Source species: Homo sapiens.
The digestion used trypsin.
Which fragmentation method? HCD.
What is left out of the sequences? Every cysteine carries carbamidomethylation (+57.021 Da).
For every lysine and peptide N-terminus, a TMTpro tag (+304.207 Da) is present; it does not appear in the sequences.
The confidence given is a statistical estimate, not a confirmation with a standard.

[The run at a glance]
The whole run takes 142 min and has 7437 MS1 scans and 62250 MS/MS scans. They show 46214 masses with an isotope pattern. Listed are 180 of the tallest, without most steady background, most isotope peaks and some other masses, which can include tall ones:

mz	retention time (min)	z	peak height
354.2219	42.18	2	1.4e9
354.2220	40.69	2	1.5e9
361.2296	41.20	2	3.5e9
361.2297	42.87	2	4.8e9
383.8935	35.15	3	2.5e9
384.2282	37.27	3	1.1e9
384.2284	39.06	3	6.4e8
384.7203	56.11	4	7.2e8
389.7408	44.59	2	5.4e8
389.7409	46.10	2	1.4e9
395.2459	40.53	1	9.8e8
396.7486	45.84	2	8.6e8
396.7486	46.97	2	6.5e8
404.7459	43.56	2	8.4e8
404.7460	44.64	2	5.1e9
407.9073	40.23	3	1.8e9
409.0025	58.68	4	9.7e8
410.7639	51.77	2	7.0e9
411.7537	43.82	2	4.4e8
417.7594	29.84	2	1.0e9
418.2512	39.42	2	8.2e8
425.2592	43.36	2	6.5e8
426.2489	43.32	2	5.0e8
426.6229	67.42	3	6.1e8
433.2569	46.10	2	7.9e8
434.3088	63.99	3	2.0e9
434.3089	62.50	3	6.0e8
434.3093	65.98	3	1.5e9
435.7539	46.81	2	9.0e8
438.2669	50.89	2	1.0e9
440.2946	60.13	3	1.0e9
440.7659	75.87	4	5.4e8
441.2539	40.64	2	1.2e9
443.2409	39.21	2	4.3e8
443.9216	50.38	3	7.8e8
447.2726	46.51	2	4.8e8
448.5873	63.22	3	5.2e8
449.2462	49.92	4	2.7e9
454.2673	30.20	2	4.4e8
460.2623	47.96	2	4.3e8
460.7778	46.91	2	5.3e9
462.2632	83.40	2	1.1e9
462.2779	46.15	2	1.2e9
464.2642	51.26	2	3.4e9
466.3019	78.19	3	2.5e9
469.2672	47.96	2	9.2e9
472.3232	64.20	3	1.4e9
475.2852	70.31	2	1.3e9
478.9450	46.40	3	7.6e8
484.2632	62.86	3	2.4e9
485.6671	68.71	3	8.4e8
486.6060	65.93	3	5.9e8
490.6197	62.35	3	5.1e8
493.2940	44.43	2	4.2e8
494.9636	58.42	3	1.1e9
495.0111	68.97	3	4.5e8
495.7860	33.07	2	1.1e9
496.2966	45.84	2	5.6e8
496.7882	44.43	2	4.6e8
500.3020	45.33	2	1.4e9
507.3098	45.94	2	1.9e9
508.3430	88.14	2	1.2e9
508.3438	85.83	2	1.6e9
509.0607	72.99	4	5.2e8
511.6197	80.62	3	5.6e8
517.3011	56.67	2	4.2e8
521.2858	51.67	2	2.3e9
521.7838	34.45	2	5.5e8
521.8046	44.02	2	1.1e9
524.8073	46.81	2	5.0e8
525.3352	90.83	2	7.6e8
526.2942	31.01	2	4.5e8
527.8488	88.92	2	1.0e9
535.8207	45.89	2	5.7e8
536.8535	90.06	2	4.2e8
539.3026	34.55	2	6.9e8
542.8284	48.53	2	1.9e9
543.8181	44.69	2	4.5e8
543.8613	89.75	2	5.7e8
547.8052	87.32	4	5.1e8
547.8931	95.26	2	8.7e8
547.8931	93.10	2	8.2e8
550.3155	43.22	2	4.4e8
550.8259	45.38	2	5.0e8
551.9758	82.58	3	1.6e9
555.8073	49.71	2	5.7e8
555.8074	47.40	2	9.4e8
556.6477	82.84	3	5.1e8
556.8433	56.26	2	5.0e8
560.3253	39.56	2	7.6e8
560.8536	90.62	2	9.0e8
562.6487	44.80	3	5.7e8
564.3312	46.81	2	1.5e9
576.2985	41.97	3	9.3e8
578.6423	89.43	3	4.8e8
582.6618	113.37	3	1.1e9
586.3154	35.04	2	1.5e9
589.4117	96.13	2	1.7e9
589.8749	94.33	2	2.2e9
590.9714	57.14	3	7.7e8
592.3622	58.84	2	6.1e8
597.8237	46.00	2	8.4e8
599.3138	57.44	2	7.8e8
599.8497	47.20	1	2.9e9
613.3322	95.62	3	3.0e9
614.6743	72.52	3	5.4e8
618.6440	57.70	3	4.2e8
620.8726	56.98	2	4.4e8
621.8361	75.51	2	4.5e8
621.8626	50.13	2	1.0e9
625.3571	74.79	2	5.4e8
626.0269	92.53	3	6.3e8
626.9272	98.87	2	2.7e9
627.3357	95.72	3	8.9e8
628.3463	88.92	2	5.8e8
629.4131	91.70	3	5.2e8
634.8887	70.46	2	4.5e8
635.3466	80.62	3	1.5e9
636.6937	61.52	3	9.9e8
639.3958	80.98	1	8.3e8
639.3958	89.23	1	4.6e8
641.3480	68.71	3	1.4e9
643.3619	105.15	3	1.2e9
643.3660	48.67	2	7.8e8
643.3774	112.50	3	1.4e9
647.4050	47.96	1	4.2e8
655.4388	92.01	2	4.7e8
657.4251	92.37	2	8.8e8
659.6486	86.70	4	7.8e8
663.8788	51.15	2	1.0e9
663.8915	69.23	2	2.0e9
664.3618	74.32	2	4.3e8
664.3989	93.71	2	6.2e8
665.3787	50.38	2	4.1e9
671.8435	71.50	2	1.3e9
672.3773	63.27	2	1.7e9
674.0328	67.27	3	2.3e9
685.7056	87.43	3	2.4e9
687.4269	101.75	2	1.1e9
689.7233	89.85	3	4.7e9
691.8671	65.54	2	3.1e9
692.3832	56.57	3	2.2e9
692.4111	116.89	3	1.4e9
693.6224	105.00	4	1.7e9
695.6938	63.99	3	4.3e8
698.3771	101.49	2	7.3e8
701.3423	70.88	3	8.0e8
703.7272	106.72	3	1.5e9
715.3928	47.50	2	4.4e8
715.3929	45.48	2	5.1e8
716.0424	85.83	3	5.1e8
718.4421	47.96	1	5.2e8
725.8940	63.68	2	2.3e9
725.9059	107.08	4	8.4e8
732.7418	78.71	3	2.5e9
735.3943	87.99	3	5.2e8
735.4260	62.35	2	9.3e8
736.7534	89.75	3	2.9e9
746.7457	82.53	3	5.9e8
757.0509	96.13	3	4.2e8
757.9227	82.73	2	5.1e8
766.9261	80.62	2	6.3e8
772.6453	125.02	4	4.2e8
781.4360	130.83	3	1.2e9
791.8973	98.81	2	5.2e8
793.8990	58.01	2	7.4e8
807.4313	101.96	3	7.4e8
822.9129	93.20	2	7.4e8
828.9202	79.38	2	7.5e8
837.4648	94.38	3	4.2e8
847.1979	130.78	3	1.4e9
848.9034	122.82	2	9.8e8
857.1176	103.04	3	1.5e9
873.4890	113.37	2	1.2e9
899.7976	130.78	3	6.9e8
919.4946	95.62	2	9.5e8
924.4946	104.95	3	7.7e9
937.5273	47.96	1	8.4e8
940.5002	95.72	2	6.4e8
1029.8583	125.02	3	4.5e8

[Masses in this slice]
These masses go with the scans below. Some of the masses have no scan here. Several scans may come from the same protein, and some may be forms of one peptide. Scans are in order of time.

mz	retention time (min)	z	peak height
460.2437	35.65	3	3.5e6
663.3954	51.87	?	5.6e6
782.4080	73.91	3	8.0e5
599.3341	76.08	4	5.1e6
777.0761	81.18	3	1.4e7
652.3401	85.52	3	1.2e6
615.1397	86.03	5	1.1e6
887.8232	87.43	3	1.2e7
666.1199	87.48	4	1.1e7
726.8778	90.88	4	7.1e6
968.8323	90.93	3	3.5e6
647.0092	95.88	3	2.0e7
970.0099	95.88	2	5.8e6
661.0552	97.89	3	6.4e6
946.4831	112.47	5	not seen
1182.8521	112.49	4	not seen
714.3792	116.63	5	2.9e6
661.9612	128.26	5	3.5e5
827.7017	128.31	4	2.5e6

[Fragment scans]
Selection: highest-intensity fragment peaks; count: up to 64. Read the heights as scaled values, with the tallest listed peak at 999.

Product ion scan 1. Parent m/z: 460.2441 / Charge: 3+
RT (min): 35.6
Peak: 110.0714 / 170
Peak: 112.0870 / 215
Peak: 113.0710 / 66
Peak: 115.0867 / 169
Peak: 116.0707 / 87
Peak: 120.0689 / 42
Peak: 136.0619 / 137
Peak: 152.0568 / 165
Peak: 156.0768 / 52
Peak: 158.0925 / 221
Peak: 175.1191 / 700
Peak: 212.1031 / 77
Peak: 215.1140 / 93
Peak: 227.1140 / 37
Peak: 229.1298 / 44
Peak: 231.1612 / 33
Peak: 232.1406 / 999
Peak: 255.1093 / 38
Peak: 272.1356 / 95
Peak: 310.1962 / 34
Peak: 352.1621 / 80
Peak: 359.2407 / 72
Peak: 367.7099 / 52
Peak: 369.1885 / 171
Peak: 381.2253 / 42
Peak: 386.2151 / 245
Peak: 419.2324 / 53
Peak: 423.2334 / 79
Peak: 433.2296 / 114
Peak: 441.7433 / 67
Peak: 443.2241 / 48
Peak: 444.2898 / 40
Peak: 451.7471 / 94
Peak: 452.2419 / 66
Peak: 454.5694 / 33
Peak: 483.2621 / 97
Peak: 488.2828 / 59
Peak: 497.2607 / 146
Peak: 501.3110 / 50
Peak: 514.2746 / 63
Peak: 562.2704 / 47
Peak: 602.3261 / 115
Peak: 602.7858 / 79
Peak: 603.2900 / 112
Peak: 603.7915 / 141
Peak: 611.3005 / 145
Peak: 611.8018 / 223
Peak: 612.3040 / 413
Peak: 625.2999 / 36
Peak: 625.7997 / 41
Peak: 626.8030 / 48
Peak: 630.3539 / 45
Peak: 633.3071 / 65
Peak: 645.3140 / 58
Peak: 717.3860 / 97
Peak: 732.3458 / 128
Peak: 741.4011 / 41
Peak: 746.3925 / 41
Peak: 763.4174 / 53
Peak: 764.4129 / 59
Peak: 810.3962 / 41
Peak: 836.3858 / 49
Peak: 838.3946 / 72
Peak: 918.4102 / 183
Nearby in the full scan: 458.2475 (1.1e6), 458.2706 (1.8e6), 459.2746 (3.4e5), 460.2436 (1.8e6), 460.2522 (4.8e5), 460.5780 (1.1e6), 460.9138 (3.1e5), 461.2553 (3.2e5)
Best hit: RGESMQPNR (very strong)
Protein: Eukaryotic translation initiation factor 3 subunit G (EIF3G, O75821)
Fragment matches: immonium R-NH3 (112.0870) | y1-NH3 (158.0925) | y1 (175.1191) | b1 2+ (231.1612) | y2-NH3 (272.1356) | b4 2+ (367.7099) | y3-NH3 (369.1885) | y3 (386.2151) | b5 2+ (433.2296) | prec-NH3 3+ (454.5694) | b6 2+ (497.2607) | b2-NH3 (501.3110) | y4 (514.2746) | b3-NH3 (630.3539) | y5 (645.3140) | b4-NH3 (717.3860) | y6 (732.3458) | y8 (918.4102)

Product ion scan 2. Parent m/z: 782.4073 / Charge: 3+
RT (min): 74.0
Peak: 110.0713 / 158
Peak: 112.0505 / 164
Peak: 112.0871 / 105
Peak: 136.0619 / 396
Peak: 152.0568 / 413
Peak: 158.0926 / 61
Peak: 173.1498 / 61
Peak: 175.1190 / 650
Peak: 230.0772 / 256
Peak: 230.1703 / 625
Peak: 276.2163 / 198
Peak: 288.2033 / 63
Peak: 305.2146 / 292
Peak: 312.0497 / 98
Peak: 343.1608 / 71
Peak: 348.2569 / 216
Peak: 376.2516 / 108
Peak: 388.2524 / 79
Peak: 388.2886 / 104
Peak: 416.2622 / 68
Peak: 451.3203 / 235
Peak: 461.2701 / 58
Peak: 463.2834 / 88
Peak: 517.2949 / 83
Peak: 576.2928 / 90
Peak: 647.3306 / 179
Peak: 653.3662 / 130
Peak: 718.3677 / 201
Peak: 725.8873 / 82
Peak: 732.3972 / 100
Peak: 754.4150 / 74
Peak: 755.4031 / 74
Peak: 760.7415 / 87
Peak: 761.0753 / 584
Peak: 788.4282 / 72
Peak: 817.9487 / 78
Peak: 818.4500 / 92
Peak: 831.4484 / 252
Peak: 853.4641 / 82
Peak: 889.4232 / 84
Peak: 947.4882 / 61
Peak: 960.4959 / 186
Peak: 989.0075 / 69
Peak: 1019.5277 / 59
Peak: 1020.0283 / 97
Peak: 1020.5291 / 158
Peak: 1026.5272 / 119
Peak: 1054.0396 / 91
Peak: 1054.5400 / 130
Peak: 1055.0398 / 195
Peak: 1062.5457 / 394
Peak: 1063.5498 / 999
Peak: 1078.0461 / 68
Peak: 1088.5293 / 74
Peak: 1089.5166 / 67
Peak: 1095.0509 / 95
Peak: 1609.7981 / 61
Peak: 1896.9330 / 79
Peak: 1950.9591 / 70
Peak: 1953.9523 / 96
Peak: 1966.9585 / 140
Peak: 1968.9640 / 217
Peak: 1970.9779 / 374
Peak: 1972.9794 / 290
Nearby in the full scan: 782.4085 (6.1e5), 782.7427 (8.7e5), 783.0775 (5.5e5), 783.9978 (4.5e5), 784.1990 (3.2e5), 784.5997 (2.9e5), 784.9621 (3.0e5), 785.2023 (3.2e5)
Best hit: M[Oxidation]EENEKELAACQLR (very strong)
Protein: Kinesin-1 heavy chain (KIF5B, P33176)
Fragment matches: immonium R-NH3 (112.0871) | y1-NH3 (158.0926) | y1 (175.1190) | y2 (288.2033) | cleaved tag (305.2146) | y3 (416.2622) | b2-CH4SO (517.2949) | y4 (576.2928) | y5 (647.3306) | y6 (718.3677) | prec-CH4SO 3+ (761.0753) | y11 2+ (818.4500) | y7 (831.4484) | b5-CH4SO (889.4232) | y13 2+ (947.4882) | y8 (960.4959)

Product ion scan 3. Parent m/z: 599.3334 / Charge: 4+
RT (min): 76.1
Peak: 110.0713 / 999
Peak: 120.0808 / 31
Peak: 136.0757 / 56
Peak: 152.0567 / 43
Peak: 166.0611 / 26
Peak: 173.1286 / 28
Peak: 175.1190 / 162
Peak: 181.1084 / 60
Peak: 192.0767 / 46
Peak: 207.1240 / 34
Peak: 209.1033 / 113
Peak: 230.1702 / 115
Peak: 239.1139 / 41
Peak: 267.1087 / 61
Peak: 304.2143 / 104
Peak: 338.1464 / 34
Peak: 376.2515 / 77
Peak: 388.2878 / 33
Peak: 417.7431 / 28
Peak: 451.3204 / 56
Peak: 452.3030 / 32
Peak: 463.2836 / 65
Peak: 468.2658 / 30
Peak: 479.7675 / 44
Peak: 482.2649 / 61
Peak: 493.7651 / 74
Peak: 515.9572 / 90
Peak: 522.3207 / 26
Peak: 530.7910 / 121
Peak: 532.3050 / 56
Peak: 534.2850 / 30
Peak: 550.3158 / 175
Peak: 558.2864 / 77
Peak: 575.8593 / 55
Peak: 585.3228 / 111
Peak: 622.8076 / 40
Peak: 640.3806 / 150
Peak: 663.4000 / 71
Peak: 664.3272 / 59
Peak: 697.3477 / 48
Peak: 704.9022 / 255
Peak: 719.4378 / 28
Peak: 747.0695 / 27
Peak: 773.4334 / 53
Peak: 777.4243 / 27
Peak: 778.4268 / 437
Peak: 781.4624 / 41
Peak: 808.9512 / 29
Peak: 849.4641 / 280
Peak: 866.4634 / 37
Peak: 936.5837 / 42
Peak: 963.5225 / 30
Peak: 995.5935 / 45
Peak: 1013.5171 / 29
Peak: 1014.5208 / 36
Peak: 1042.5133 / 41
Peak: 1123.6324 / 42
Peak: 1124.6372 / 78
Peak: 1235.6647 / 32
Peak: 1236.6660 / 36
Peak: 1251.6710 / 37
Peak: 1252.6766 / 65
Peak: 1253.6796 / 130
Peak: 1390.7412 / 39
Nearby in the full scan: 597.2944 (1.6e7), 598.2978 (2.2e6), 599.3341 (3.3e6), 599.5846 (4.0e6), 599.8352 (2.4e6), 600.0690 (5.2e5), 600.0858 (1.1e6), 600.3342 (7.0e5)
Best hit: ASSLDAHEETISIEKR (very strong)
Protein: Serine/threonine-protein phosphatase 4 regulatory subunit 1 (PPP4R1, Q8TF05)
Fragment matches: immonium H (110.0713) | y1 (175.1190) | internal-AH-CO (181.1084) | internal-AH (209.1033) | internal-HE-CO (239.1139) | internal-HE (267.1087) | y2 2+ (304.2143) | internal-AHE (338.1464) | b1 (376.2515) | b2 (463.2836) | b7 2+ (493.7651) | y10 3+ (515.9572) | a3 (522.3207) | b3-H2O (532.3050) | b3 (550.3158) | b8 2+ (558.2864) | y7 2+ (575.8593) | b9 2+ (622.8076) | y8 2+ (640.3806) | b4 (663.4000) | b10-H2O 2+ (664.3272) | y9 2+ (704.9022) | y3-NH3 (719.4378) | y10 2+ (773.4334) | b5 (778.4268) | y11 2+ (808.9512) | b6 (849.4641) | y12 2+ (866.4634) | y5 (936.5837)

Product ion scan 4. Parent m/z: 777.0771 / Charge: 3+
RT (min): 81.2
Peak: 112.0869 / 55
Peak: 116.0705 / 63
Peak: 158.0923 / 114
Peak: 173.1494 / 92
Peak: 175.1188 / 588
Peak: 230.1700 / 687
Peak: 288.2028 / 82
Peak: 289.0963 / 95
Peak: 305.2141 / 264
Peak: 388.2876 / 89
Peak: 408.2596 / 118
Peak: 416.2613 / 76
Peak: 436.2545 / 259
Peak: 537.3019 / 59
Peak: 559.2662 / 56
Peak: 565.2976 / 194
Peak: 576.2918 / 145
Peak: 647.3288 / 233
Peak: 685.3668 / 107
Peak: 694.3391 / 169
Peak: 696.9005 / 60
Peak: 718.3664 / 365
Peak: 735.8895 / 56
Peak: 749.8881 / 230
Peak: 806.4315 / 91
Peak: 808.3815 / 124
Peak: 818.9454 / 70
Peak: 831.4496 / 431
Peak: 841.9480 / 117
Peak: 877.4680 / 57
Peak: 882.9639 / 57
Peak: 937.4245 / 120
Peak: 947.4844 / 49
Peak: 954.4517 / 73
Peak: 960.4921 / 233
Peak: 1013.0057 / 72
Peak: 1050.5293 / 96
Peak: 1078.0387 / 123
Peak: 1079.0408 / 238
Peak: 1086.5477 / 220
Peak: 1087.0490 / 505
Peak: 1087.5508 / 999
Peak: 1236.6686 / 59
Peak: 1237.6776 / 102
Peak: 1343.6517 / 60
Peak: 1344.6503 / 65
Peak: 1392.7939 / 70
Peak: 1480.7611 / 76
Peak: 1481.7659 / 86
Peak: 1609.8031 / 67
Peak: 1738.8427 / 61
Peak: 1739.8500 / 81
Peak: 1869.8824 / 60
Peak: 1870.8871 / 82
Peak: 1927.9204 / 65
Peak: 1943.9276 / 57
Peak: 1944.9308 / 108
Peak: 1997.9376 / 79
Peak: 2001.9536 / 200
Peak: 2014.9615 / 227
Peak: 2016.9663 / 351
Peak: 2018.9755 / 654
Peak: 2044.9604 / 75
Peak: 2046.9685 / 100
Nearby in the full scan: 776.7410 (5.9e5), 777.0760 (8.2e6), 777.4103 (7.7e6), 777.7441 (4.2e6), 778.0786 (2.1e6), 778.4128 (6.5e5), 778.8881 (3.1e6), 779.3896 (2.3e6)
Against scan 2, the neutral mass is about 15.99 Da lighter. Shared peaks include scan 2's y2, y3, y4, y5, y6, y7, y8 and y13 2+.
Best hit: MEENEKELAACQLR (very strong)
Protein: Kinesin-1 heavy chain (KIF5B, P33176)
Fragment matches: immonium R-NH3 (112.0869) | y1-NH3 (158.0923) | y1 (175.1188) | y2 (288.2028) | internal-CQ (289.0963) | cleaved tag (305.2141) | a1 (408.2596) | y3 (416.2613) | b1 (436.2545) | a2 (537.3019) | y4-NH3 (559.2662) | b2 (565.2976) | y4 (576.2918) | y5 (647.3288) | b6 2+ (685.3668) | b3 (694.3391) | y9 2+ (696.9005) | y6 (718.3664) | b7 2+ (749.8881) | b8 2+ (806.4315) | b4 (808.3815) | y7 (831.4496) | b9 2+ (841.9480) | b10 2+ (877.4680) | y12 2+ (882.9639) | b5 (937.4245) | y13 2+ (947.4844) | y8 (960.4921) | b12-NH3 2+ (1013.0057) | y9 (1392.7939) | b7-H2O (1480.7611) | b7-H2O 13C (1481.7659)

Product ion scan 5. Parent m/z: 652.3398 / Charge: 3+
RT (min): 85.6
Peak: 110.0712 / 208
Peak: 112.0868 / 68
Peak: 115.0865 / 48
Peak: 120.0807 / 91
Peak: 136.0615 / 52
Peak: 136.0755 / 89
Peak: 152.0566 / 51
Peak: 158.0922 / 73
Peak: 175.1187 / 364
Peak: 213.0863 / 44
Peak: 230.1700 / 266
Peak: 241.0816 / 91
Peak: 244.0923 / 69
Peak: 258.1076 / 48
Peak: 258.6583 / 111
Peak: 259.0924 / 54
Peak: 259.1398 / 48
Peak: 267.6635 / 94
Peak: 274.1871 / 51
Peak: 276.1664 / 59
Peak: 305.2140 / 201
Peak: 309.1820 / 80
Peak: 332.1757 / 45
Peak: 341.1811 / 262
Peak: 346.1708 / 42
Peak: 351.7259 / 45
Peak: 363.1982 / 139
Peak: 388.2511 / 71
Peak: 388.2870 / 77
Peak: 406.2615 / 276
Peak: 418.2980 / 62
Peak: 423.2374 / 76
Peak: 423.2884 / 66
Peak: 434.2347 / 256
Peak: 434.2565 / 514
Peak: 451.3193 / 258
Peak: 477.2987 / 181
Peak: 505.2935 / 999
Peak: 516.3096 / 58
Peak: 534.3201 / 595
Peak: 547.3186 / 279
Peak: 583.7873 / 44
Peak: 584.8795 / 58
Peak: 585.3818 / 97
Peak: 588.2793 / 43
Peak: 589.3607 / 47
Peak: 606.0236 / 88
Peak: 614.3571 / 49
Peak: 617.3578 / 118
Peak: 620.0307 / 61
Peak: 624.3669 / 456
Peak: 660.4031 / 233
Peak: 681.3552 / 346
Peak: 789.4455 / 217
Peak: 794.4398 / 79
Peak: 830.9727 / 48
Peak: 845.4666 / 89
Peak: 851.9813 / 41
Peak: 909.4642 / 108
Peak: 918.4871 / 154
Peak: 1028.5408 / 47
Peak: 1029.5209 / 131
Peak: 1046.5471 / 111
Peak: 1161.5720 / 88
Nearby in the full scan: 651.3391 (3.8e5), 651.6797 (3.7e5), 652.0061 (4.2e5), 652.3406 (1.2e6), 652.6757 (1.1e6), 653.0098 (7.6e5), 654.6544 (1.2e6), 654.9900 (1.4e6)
Best hit: TQM[Oxidation]LDQEELLASTR (very strong)
Protein: Kinesin-1 heavy chain (KIF5B, P33176)
Fragment matches: immonium R-NH3 (112.0868) | y1-NH3 (158.0922) | y1 (175.1187) | y2-NH3 (259.1398) | y2 (276.1664) | cleaved tag (305.2140) | y3-NH3 (346.1708) | y3 (363.1982) | b1 (406.2615) | y4 (434.2347) | b2-H2O (516.3096) | b2 (534.3201) | y5 (547.3186) | b3-CH4SO (617.3578) | y6 (660.4031) | b3 (681.3552) | y7 (789.4455) | b4 (794.4398) | b5-CH4SO (845.4666) | b5 (909.4642) | y8 (918.4871) | y9-H2O (1028.5408) | y9-NH3 (1029.5209) | y9 (1046.5471) | y10 (1161.5720)

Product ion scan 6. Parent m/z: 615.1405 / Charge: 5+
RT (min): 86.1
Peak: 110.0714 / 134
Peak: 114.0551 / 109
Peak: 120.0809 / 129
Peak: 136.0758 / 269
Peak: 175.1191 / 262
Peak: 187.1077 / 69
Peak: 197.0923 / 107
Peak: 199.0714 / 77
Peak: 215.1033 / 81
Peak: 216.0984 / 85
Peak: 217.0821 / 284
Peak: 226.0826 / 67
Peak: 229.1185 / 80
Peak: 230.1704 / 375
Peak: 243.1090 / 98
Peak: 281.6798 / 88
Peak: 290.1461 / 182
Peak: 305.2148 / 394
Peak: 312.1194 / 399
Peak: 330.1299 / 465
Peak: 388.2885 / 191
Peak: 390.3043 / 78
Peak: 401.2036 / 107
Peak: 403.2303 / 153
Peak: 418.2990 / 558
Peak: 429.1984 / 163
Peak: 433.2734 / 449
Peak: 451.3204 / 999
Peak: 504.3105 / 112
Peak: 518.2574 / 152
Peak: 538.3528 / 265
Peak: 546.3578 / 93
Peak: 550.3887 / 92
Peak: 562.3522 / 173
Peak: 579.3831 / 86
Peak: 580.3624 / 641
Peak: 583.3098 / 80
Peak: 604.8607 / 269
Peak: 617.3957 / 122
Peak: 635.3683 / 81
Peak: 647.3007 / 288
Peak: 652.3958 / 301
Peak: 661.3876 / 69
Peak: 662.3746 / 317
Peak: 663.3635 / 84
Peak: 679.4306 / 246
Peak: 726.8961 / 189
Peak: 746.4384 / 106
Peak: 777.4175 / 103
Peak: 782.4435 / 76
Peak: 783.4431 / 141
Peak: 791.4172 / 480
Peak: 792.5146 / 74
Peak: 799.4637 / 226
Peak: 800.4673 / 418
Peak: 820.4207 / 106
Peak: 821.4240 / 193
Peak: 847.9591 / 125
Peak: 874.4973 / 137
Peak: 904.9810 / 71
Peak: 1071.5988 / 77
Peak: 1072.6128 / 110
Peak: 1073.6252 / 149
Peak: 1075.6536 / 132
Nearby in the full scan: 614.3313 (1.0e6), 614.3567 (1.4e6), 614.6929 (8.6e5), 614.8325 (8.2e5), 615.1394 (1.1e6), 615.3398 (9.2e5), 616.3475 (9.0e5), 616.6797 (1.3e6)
Best hit: QLDDKDEEINQQSQLVEK (very strong)
Protein: Kinesin-1 heavy chain (KIF5B, P33176)
Fragment matches: y2-H2O 2+ (281.6798) | cleaved tag (305.2148) | b1 (433.2734) | y1 (451.3204) | y6 2+ (504.3105) | b2 (546.3578) | y2-H2O (562.3522) | y2 (580.3624) | b5 2+ (604.8607) | b3 (661.3876) | b6 2+ (662.3746) | internal-DDK (663.3635) | y3 (679.4306) | b7 2+ (726.8961) | b8 2+ (791.4172) | y4 (792.5146) | b9 2+ (847.9591) | b10 2+ (904.9810)

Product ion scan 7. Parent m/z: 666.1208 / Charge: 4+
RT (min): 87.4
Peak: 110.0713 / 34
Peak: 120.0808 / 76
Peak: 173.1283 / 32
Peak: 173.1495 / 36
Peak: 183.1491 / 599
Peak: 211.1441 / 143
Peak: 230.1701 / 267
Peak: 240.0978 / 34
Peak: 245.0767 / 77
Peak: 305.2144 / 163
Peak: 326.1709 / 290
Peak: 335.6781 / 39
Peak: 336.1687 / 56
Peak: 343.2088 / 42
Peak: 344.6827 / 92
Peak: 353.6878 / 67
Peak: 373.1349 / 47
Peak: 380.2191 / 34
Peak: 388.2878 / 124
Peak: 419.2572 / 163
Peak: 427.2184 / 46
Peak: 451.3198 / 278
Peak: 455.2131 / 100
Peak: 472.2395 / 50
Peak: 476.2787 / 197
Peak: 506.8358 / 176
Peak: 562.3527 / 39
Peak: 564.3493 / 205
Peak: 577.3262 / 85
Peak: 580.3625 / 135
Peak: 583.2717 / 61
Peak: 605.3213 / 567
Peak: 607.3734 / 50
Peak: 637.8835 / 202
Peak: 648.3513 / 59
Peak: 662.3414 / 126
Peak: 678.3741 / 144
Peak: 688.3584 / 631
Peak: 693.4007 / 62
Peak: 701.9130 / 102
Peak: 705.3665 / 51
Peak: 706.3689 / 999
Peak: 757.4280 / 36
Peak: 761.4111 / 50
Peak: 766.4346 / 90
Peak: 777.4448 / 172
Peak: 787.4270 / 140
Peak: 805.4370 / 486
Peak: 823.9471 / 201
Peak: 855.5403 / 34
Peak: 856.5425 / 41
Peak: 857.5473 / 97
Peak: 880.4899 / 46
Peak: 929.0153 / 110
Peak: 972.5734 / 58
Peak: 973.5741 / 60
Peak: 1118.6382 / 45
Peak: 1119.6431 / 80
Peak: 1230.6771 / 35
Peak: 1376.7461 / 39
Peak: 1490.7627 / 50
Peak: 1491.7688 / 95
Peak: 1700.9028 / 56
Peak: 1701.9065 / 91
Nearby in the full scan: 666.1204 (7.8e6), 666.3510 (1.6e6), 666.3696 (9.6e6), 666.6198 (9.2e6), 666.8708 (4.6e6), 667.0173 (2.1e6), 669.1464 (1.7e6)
Best hit: NGETVPIDEQFDKEK (very strong)
Protein: Kinesin-1 heavy chain (KIF5B, P33176)
Fragment matches: immonium F (120.0808) | internal-PI-CO (183.1491) | internal-PI (211.1441) | internal-DE (245.0767) | cleaved tag (305.2144) | internal-PID (326.1709) | internal-DEQ (373.1349) | b1 (419.2572) | internal-ETVP (427.2184) | y1 (451.3198) | internal-PIDE (455.2131) | b2 (476.2787) | y3 2+ (506.8358) | y2-H2O (562.3527) | y4 2+ (564.3493) | a3 (577.3262) | y2 (580.3625) | internal-PIDEQ (583.2717) | b3 (605.3213) | y5 2+ (637.8835) | a4 (678.3741) | b4-H2O (688.3584) | y6-NH3 2+ (693.4007) | y6 2+ (701.9130) | b4 (706.3689) | y7-H2O 2+ (757.4280) | y7 2+ (766.4346) | a5 (777.4448) | b5-H2O (787.4270) | b5 (805.4370) | y8 2+ (823.9471) | y9 2+ (880.4899) | y10 2+ (929.0153)

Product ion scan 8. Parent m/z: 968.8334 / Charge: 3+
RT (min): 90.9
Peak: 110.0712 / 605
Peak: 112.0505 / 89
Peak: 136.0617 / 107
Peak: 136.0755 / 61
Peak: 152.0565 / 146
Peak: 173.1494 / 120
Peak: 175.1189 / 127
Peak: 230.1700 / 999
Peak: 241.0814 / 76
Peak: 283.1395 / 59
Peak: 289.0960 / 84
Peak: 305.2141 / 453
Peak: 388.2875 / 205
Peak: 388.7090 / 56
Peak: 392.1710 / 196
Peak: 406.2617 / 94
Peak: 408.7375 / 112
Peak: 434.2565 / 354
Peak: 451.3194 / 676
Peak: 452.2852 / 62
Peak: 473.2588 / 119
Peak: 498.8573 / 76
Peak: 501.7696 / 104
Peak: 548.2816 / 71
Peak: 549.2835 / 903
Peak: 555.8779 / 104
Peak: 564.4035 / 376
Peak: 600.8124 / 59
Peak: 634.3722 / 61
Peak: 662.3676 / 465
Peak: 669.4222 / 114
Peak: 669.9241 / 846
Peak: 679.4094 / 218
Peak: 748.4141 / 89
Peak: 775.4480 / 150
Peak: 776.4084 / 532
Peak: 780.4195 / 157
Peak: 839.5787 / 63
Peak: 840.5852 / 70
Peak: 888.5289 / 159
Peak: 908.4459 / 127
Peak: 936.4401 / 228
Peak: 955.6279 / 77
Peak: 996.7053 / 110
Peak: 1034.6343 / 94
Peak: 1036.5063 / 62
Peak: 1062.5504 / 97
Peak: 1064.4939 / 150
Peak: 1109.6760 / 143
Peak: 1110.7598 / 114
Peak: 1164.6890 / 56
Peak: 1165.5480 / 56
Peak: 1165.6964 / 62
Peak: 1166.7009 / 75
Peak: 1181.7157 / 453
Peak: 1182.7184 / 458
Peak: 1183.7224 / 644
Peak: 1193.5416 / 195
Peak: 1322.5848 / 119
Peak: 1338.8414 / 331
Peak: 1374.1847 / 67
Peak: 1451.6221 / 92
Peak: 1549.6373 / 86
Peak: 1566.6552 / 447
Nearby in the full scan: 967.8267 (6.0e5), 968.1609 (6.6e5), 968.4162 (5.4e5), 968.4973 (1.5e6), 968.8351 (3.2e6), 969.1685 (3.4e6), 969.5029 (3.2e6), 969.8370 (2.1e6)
Best hit: EDLNCQEEEDPMNKLK (very strong)
Protein: Eukaryotic translation initiation factor 3 subunit G (EIF3G, O75821)
Fragment matches: internal-CQ (289.0960) | cleaved tag (305.2141) | a1 (406.2617) | b1 (434.2565) | y1 (451.3194) | y3 2+ (498.8573) | b2 (549.2835) | y4 2+ (555.8779) | y2 (564.4035) | a3 (634.3722) | b3 (662.3676) | y6 2+ (669.9241) | a4 (748.4141) | internal-PMNK (775.4480) | b4 (776.4084) | internal-PMNKL (888.5289) | a5 (908.4459) | b5 (936.4401) | y3 (996.7053) | a6 (1036.5063) | b6 (1064.4939) | a7 (1165.5480) | b7 (1193.5416) | b8 (1322.5848) | y6 (1338.8414) | b9 (1451.6221) | b10-NH3 (1549.6373) | b10 (1566.6552)

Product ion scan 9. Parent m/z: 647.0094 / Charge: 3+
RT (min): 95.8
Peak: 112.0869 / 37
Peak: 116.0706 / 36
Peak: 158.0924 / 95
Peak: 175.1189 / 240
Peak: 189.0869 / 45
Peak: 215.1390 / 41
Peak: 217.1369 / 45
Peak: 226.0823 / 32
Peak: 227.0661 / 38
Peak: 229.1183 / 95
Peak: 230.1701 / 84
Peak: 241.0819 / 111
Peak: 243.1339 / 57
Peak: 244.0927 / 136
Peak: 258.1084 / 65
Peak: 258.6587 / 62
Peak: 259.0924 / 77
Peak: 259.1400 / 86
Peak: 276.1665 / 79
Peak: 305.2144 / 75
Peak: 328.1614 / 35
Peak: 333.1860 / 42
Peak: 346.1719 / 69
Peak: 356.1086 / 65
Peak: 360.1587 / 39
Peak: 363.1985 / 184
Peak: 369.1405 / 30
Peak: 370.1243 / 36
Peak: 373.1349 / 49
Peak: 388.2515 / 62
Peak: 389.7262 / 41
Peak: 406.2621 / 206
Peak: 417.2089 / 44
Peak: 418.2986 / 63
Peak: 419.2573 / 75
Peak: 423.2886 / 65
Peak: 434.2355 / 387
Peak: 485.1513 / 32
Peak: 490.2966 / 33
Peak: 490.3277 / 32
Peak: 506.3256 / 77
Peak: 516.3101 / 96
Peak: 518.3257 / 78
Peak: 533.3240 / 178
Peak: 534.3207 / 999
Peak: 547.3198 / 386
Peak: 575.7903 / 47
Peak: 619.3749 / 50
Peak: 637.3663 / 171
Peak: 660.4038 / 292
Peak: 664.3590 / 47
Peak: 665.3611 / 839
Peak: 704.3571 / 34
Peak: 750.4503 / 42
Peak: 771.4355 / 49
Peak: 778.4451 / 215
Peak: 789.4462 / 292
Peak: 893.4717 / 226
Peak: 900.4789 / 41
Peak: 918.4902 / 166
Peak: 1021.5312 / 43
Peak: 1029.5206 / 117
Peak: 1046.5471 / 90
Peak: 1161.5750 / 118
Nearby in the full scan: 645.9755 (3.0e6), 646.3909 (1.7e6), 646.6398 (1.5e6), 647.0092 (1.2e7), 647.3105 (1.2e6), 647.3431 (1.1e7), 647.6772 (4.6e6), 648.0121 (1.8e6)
Relative to scan 5, this peptide measures about 15.99 Da lighter. Shared peaks include that scan's y3, y4, y5, y6, y7, y8, y9 and y10. Moved by the same mass: that scan's b3 to 665.3611, b4 to 778.4451, b5 to 893.4717.
Best hit: TQMLDQEELLASTR (very strong)
Protein: Kinesin-1 heavy chain (KIF5B, P33176)
Fragment matches: immonium R-NH3 (112.0869) | y1-NH3 (158.0924) | y1 (175.1189) | internal-ST (189.0869) | internal-EL-CO (215.1390) | internal-LD (229.1183) | internal-EE-H2O (241.0819) | internal-EL (243.1339) | internal-DQ (244.0927) | internal-QE (258.1084) | internal-EE (259.0924) | y2-NH3 (259.1400) | y2 (276.1665) | cleaved tag (305.2144) | y3-NH3 (346.1719) | internal-MLD (360.1587) | y3 (363.1985) | internal-DQE (373.1349) | b1 (406.2621) | y4-NH3 (417.2089) | y4 (434.2355) | a2 (506.3256) | b2-H2O (516.3101) | b2 (534.3207) | y5 (547.3198) | a3 (637.3663) | y6 (660.4038) | b3 (665.3611) | a4 (750.4503) | y7-H2O (771.4355) | b4 (778.4451) | y7 (789.4462) | b5 (893.4717) | y8-H2O (900.4789) | y8 (918.4902) | b6 (1021.5312) | y9-NH3 (1029.5206) | y9 (1046.5471) | y10 (1161.5750)

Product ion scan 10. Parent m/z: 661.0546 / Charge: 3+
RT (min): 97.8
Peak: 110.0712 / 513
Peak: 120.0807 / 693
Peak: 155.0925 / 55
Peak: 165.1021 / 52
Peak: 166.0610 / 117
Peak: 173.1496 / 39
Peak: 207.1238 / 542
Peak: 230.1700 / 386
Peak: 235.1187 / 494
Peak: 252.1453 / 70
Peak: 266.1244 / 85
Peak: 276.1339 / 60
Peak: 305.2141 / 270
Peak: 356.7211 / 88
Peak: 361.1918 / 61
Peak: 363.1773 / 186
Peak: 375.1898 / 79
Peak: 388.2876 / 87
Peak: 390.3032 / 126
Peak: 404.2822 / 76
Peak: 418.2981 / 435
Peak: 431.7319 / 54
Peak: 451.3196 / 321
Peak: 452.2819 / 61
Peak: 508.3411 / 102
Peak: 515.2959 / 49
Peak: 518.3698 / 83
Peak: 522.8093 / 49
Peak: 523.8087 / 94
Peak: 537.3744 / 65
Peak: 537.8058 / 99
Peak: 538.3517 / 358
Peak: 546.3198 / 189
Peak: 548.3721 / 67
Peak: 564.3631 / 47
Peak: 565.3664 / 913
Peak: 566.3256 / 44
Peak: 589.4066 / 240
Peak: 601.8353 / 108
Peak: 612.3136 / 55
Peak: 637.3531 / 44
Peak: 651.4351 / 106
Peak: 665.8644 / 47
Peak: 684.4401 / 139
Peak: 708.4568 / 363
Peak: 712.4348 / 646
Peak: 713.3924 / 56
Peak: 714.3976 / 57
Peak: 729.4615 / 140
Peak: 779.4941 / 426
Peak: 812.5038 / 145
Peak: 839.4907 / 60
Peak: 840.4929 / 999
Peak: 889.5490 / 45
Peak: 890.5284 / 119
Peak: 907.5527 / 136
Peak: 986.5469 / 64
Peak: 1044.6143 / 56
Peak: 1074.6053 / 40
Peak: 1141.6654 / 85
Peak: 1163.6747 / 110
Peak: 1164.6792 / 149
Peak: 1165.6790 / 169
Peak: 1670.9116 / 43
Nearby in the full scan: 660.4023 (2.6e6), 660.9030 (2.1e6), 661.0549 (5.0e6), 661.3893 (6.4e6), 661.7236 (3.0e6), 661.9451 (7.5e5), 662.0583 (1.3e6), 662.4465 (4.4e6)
Best hit: LFFQPHQAGLSK (very strong)
Protein: Ubiquitin-like modifier-activating enzyme 5 (UBA5, Q9GZZ9)
Fragment matches: immonium H (110.0712) | immonium F (120.0807) | internal-PH-CO (207.1238) | internal-PH (235.1187) | internal-HQ (266.1244) | internal-FQ (276.1339) | cleaved tag (305.2141) | internal-QPH (363.1773) | a1 (390.3032) | b1 (418.2981) | y1 (451.3196) | y7 2+ (522.8093) | a2 (537.3744) | b6 2+ (537.8058) | y2 (538.3517) | b2 (565.3664) | b7 2+ (601.8353) | b8 2+ (637.3531) | y3 (651.4351) | b9 2+ (665.8644) | a3 (684.4401) | y4 (708.4568) | b3 (712.4348) | y5 (779.4941) | a4 (812.5038) | b4 (840.4929) | y6-H2O (889.5490) | y6-NH3 (890.5284) | y6 (907.5527) | y7 (1044.6143) | b6 (1074.6053) | y8 (1141.6654)

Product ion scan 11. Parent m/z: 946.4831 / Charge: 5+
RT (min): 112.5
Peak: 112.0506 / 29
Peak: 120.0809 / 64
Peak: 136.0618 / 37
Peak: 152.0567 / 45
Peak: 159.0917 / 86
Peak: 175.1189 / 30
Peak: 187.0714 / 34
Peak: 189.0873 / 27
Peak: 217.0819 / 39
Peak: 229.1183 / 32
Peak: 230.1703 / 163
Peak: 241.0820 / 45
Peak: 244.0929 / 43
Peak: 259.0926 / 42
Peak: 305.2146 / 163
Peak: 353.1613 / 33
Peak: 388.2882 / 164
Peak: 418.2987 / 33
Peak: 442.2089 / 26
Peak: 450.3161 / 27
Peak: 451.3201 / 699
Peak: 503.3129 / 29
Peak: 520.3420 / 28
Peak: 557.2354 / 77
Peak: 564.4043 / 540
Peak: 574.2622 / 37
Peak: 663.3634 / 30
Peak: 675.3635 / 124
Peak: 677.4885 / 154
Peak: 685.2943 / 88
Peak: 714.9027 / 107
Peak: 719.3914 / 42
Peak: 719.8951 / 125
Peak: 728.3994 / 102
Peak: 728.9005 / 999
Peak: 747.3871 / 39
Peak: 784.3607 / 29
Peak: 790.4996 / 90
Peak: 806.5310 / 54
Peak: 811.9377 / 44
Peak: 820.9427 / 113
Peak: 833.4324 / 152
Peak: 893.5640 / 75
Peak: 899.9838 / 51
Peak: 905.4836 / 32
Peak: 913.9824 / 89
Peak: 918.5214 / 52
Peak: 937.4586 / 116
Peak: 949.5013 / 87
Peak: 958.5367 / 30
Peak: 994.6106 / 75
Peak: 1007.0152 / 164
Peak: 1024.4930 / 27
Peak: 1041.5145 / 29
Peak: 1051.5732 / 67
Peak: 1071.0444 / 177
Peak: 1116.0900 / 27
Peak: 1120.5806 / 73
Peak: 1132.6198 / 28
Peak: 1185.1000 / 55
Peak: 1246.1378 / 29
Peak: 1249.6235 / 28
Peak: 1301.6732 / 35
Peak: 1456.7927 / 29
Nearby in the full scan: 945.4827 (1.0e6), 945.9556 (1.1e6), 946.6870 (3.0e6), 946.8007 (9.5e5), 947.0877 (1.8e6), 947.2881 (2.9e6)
Best hit: PTGDFDSKPSWADQVEEEGEDDKCVTSELLK (very strong)
Protein: Eukaryotic translation initiation factor 3 subunit G (EIF3G, O75821)
Fragment matches: immonium F (120.0809) | immonium W (159.0917) | internal-AD (187.0714) | internal-TS (189.0873) | internal-SE (217.0819) | internal-VE (229.1183) | internal-EE-H2O (241.0820) | internal-DQ (244.0929) | internal-EE (259.0926) | cleaved tag (305.2146) | internal-PSWA (442.2089) | y1 (451.3201) | b2 (503.3129) | internal-SK (520.3420) | internal-PSWAD (557.2354) | y2 (564.4043) | internal-DDK (663.3634) | b4 (675.3635) | y3 (677.4885) | internal-PSWADQ (685.2943) | b8-H2O 2+ (719.8951) | b8 2+ (728.9005) | y4 (806.5310) | b10-H2O 2+ (811.9377) | b10 2+ (820.9427) | y5 (893.5640) | b11 2+ (913.9824) | b6 (937.4586) | b12 2+ (949.5013) | y11 2+ (958.5367) | y6 (994.6106) | b13 2+ (1007.0152) | b7 (1024.4930) | y13 2+ (1051.5732) | b14 2+ (1071.0444) | y14 2+ (1116.0900) | b15 2+ (1120.5806) | b16 2+ (1185.1000) | b17 2+ (1249.6235) | b8 (1456.7927)

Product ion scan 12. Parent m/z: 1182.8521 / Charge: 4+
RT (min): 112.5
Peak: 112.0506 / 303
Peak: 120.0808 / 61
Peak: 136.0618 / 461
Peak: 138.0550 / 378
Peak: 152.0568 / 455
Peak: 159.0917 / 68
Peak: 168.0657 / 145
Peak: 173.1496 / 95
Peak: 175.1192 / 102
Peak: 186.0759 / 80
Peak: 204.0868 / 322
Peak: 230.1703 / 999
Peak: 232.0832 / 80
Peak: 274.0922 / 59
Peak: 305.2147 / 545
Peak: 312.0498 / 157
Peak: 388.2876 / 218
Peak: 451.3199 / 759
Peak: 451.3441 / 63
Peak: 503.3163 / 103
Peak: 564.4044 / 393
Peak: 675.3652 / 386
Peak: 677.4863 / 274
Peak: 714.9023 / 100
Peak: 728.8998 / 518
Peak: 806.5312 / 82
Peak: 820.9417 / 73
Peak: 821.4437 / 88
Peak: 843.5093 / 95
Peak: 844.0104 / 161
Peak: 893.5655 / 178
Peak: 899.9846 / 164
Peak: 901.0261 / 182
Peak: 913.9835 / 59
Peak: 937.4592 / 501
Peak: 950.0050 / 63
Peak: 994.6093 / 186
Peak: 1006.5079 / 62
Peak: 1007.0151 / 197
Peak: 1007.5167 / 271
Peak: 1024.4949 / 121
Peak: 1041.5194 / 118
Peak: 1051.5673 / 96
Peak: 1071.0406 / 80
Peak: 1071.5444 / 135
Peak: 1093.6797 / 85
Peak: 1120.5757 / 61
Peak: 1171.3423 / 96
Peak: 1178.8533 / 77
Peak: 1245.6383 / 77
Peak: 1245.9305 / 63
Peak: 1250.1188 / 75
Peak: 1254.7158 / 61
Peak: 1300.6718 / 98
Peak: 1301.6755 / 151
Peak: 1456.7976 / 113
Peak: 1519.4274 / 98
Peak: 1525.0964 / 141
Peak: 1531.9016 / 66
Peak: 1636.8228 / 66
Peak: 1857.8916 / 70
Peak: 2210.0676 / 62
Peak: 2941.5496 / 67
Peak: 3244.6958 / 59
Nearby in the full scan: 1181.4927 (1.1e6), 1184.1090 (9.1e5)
Same neutral mass as scan 11, at another charge and at about the same time. The peaks in common include scan 11's b15 2+, y1, y2, y3, y4, y5, y6 and y13 2+.
Best hit: PTGDFDSKPSWADQVEEEGEDDKCVTSELLK (very strong)
Protein: Eukaryotic translation initiation factor 3 subunit G (EIF3G, O75821)
Fragment matches: immonium F (120.0808) | immonium W (159.0917) | cleaved tag (305.2147) | y1 (451.3199) | b2 (503.3163) | y2 (564.4044) | b4 (675.3652) | y3 (677.4863) | b8 2+ (728.8998) | y4 (806.5312) | b10 2+ (820.9417) | b10 2+ 13C (821.4437) | y9 2+ (843.5093) | y9 2+ 13C (844.0104) | y5 (893.5655) | y10 2+ (901.0261) | b11 2+ (913.9835) | b6 (937.4592) | y6 (994.6093) | b13 2+ (1007.0151) | b13 2+ 13C (1007.5167) | b7 (1024.4949) | y13 2+ (1051.5673) | b14 2+ (1071.0406) | b14 2+ 13C (1071.5444) | y7 (1093.6797) | b15 2+ (1120.5757) | b8 (1456.7976) | y23 2+ (1636.8228)

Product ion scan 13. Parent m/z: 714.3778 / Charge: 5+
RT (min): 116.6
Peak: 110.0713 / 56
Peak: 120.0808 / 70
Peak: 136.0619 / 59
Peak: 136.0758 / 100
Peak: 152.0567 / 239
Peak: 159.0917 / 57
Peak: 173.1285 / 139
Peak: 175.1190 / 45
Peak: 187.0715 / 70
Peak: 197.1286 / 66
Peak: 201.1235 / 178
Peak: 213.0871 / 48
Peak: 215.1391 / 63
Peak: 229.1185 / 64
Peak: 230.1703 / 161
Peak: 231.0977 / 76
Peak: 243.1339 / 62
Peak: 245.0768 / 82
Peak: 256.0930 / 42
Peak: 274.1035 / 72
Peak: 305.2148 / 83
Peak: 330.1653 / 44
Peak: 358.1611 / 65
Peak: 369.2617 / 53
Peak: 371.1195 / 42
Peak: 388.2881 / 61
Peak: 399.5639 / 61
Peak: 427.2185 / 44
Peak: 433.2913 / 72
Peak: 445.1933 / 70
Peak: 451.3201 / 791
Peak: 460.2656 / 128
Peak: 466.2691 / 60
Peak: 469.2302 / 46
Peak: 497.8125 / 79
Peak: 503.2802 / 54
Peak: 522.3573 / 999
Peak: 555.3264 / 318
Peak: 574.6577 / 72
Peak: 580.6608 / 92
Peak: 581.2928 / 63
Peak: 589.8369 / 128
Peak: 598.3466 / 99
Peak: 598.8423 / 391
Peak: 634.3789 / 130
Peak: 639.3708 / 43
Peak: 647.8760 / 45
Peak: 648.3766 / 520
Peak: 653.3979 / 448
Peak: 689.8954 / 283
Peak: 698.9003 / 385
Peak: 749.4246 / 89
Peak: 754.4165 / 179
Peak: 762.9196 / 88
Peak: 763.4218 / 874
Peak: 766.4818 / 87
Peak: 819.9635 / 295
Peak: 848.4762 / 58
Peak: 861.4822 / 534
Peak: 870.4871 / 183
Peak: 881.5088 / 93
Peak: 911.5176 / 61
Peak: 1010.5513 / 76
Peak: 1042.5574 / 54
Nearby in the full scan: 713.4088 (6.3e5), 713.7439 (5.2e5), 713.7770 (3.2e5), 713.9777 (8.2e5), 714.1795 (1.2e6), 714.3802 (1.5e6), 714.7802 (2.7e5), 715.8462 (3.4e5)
Best hit: KQEDSVTELTVEDSGESLEDLMAK via the M+2 peak (very strong)
Protein: Ubiquitin-like modifier-activating enzyme 5 (UBA5, Q9GZZ9)
Fragment matches: internal-VT-CO (173.1285) | internal-GE (187.0715) | internal-LT-H2O (197.1286) | internal-VT (201.1235) | internal-TE-H2O (213.0871) | internal-LT (215.1391) | internal-VE (229.1185) | internal-TE (231.0977) | internal-EL (243.1339) | internal-ED (245.0768) | internal-SGE-H2O (256.0930) | internal-SGE (274.1035) | cleaved tag (305.2148) | internal-VTE (330.1653) | internal-LED (358.1611) | b1 2+ (369.2617) | b2 2+ (433.2913) | internal-TVED (445.1933) | y1 (451.3201) | b3 2+ (497.8125) | y2 (522.3573) | b4 2+ (555.3264) | b5-H2O 2+ (589.8369) | b5 2+ (598.8423) | b6-H2O 2+ (639.3708) | b6 2+ (648.3766) | y3 (653.3979) | b7-H2O 2+ (689.8954) | b7 2+ (698.9003) | b8-H2O 2+ (754.4165) | b8 2+ (763.4218) | y4 (766.4818) | b9 2+ (819.9635) | b10-H2O 2+ (861.4822) | b10 2+ (870.4871) | y5 (881.5088) | y6 (1010.5513)

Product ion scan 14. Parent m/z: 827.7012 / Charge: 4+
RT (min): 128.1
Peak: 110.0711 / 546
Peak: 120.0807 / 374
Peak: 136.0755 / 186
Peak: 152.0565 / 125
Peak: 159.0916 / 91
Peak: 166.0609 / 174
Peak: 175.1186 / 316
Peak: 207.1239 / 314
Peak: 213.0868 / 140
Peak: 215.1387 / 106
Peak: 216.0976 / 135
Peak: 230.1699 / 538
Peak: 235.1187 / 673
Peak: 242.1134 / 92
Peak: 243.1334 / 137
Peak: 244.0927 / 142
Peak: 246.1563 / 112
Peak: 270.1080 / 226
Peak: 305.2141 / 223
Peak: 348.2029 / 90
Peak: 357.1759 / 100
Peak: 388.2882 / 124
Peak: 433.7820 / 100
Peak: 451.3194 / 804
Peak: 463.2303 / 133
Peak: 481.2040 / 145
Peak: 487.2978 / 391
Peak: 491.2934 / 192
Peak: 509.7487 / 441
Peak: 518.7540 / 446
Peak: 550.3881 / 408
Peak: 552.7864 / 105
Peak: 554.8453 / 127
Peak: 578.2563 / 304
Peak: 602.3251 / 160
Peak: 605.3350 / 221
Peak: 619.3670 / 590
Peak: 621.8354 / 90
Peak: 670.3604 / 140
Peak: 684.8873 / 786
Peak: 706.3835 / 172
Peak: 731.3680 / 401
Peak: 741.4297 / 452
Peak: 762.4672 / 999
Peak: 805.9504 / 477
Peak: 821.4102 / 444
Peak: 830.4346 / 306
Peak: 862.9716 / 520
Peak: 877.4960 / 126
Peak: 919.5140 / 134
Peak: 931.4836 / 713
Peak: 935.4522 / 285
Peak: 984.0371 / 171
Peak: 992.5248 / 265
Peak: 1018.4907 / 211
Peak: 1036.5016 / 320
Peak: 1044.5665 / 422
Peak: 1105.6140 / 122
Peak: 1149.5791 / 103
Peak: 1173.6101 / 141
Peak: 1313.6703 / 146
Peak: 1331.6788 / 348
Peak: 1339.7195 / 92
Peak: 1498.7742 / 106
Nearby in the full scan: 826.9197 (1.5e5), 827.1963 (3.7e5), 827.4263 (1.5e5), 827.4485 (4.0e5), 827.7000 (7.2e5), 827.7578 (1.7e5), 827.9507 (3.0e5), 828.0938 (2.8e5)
Best hit: KELEEMIENLEPHIDDPDVK via the M+2 peak (very strong)
Protein: Serine/threonine-protein phosphatase 4 regulatory subunit 1 (PPP4R1, Q8TF05)
Fragment matches: immonium H (110.0711) | cleaved tag (305.2141) | internal-PHI (348.2029) | internal-IEN (357.1759) | b2 2+ (433.7820) | y1 (451.3194) | internal-PHID (463.2303) | internal-HIDD (481.2040) | y2 (550.3881) | b4 2+ (554.8453) | internal-PHIDD (578.2563) | b5 2+ (619.3670) | y8 2+ (621.8354) | y9 2+ (670.3604) | b6 2+ (684.8873) | b7 2+ (741.4297) | y4 (762.4672) | b8 2+ (805.9504) | b9 2+ (862.9716) | y5 (877.4960) | b10 2+ (919.5140) | b11 2+ (984.0371) | y6 (992.5248) | y7 (1105.6140) | y9 (1339.7195)

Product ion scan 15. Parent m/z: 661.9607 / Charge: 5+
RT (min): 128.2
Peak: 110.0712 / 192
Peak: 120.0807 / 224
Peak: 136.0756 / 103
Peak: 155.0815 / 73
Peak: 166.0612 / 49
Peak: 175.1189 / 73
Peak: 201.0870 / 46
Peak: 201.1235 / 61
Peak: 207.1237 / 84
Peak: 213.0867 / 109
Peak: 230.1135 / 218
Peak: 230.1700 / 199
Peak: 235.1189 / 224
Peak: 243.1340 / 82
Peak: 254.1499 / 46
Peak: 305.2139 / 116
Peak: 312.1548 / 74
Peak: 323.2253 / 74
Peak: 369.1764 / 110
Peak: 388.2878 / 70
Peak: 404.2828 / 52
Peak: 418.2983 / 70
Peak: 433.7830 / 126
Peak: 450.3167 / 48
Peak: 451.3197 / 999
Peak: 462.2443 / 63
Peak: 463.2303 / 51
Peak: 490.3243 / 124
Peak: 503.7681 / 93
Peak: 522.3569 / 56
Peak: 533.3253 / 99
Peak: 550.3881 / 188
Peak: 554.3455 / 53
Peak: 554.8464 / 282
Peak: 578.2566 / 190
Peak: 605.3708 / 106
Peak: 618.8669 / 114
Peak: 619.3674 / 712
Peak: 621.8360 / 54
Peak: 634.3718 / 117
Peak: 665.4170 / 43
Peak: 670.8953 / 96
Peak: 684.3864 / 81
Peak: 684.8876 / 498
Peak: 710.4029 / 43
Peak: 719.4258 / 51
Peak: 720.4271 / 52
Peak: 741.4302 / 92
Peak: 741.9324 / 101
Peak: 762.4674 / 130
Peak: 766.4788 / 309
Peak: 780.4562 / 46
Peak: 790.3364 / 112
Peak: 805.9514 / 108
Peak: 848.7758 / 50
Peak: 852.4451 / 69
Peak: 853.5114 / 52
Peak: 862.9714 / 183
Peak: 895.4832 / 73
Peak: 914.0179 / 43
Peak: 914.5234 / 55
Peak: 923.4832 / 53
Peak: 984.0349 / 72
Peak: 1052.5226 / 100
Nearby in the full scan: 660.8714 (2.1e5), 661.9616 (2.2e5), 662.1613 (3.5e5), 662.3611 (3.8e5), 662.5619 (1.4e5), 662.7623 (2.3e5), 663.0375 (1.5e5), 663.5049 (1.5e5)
Best hit: KELEEMIENLEPHIDDPDVK (very strong)
Protein: Serine/threonine-protein phosphatase 4 regulatory subunit 1 (PPP4R1, Q8TF05)
Fragment matches: immonium H (110.0712) | internal-PH-CO (207.1237) | internal-DP (213.0867) | internal-PH (235.1189) | internal-EL (243.1340) | cleaved tag (305.2139) | internal-PDV (312.1548) | b2 2+ (433.7830) | y1 (451.3197) | internal-PHID (463.2303) | b3 2+ (490.3243) | y2 (550.3881) | b4 2+ (554.8464) | internal-PHIDD (578.2566) | b5 2+ (619.3674) | y8 2+ (621.8360) | y3 (665.4170) | b6 2+ (684.8876) | b7 2+ (741.4302) | b7 2+ 13C (741.9324) | y4 (762.4674) | b8 2+ (805.9514) | b16 3+ (848.7758) | b9 2+ (862.9714) | b11 2+ (984.0349)

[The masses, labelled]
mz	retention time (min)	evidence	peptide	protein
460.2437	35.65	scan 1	RGESMQPNR	EIF3G
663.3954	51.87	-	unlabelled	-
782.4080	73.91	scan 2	M[Oxidation]EENEKELAACQLR	KIF5B
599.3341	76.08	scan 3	ASSLDAHEETISIEKR	PPP4R1
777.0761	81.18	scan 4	MEENEKELAACQLR	KIF5B
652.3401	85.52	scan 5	TQM[Oxidation]LDQEELLASTR	KIF5B
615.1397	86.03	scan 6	QLDDKDEEINQQSQLVEK	KIF5B
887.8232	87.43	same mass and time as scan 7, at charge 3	NGETVPIDEQFDKEK	KIF5B
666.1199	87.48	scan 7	NGETVPIDEQFDKEK	KIF5B
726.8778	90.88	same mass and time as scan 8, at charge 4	EDLNCQEEEDPMNKLK	EIF3G
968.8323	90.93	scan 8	EDLNCQEEEDPMNKLK	EIF3G
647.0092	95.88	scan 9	TQMLDQEELLASTR	KIF5B
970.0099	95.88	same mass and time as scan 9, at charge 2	TQMLDQEELLASTR	KIF5B
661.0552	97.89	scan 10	LFFQPHQAGLSK	UBA5
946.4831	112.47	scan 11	PTGDFDSKPSWADQVEEEGEDDKCVTSELLK	EIF3G
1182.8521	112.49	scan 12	PTGDFDSKPSWADQVEEEGEDDKCVTSELLK	EIF3G
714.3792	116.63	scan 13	KQEDSVTELTVEDSGESLEDLMAK via the M+2 peak	UBA5
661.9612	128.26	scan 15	KELEEMIENLEPHIDDPDVK	PPP4R1
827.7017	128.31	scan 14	KELEEMIENLEPHIDDPDVK via the M+2 peak	PPP4R1

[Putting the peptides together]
- Scans 1, 8, 11 and 12: 3 peptides of Eukaryotic translation initiation factor 3 subunit G (EIF3G, O75821). These scans cover residues 2-32, 135-150 and 225-233 of its 320 residues.
- Scans 2, 4, 5, 6, 7 and 9: 4 peptides of Kinesin-1 heavy chain (KIF5B, P33176). These scans cover residues 370-384, 431-448, 451-464 and 622-635 of its 963 residues.
- Scans 3, 14 and 15: 2 peptides of Serine/threonine-protein phosphatase 4 regulatory subunit 1 (PPP4R1, Q8TF05). These scans cover residues 505-524 and 536-551 of its 950 residues.
- Scans 10 and 13: 2 peptides of Ubiquitin-like modifier-activating enzyme 5 (UBA5, Q9GZZ9). These scans cover residues 116-127 and 377-400 of its 404 residues.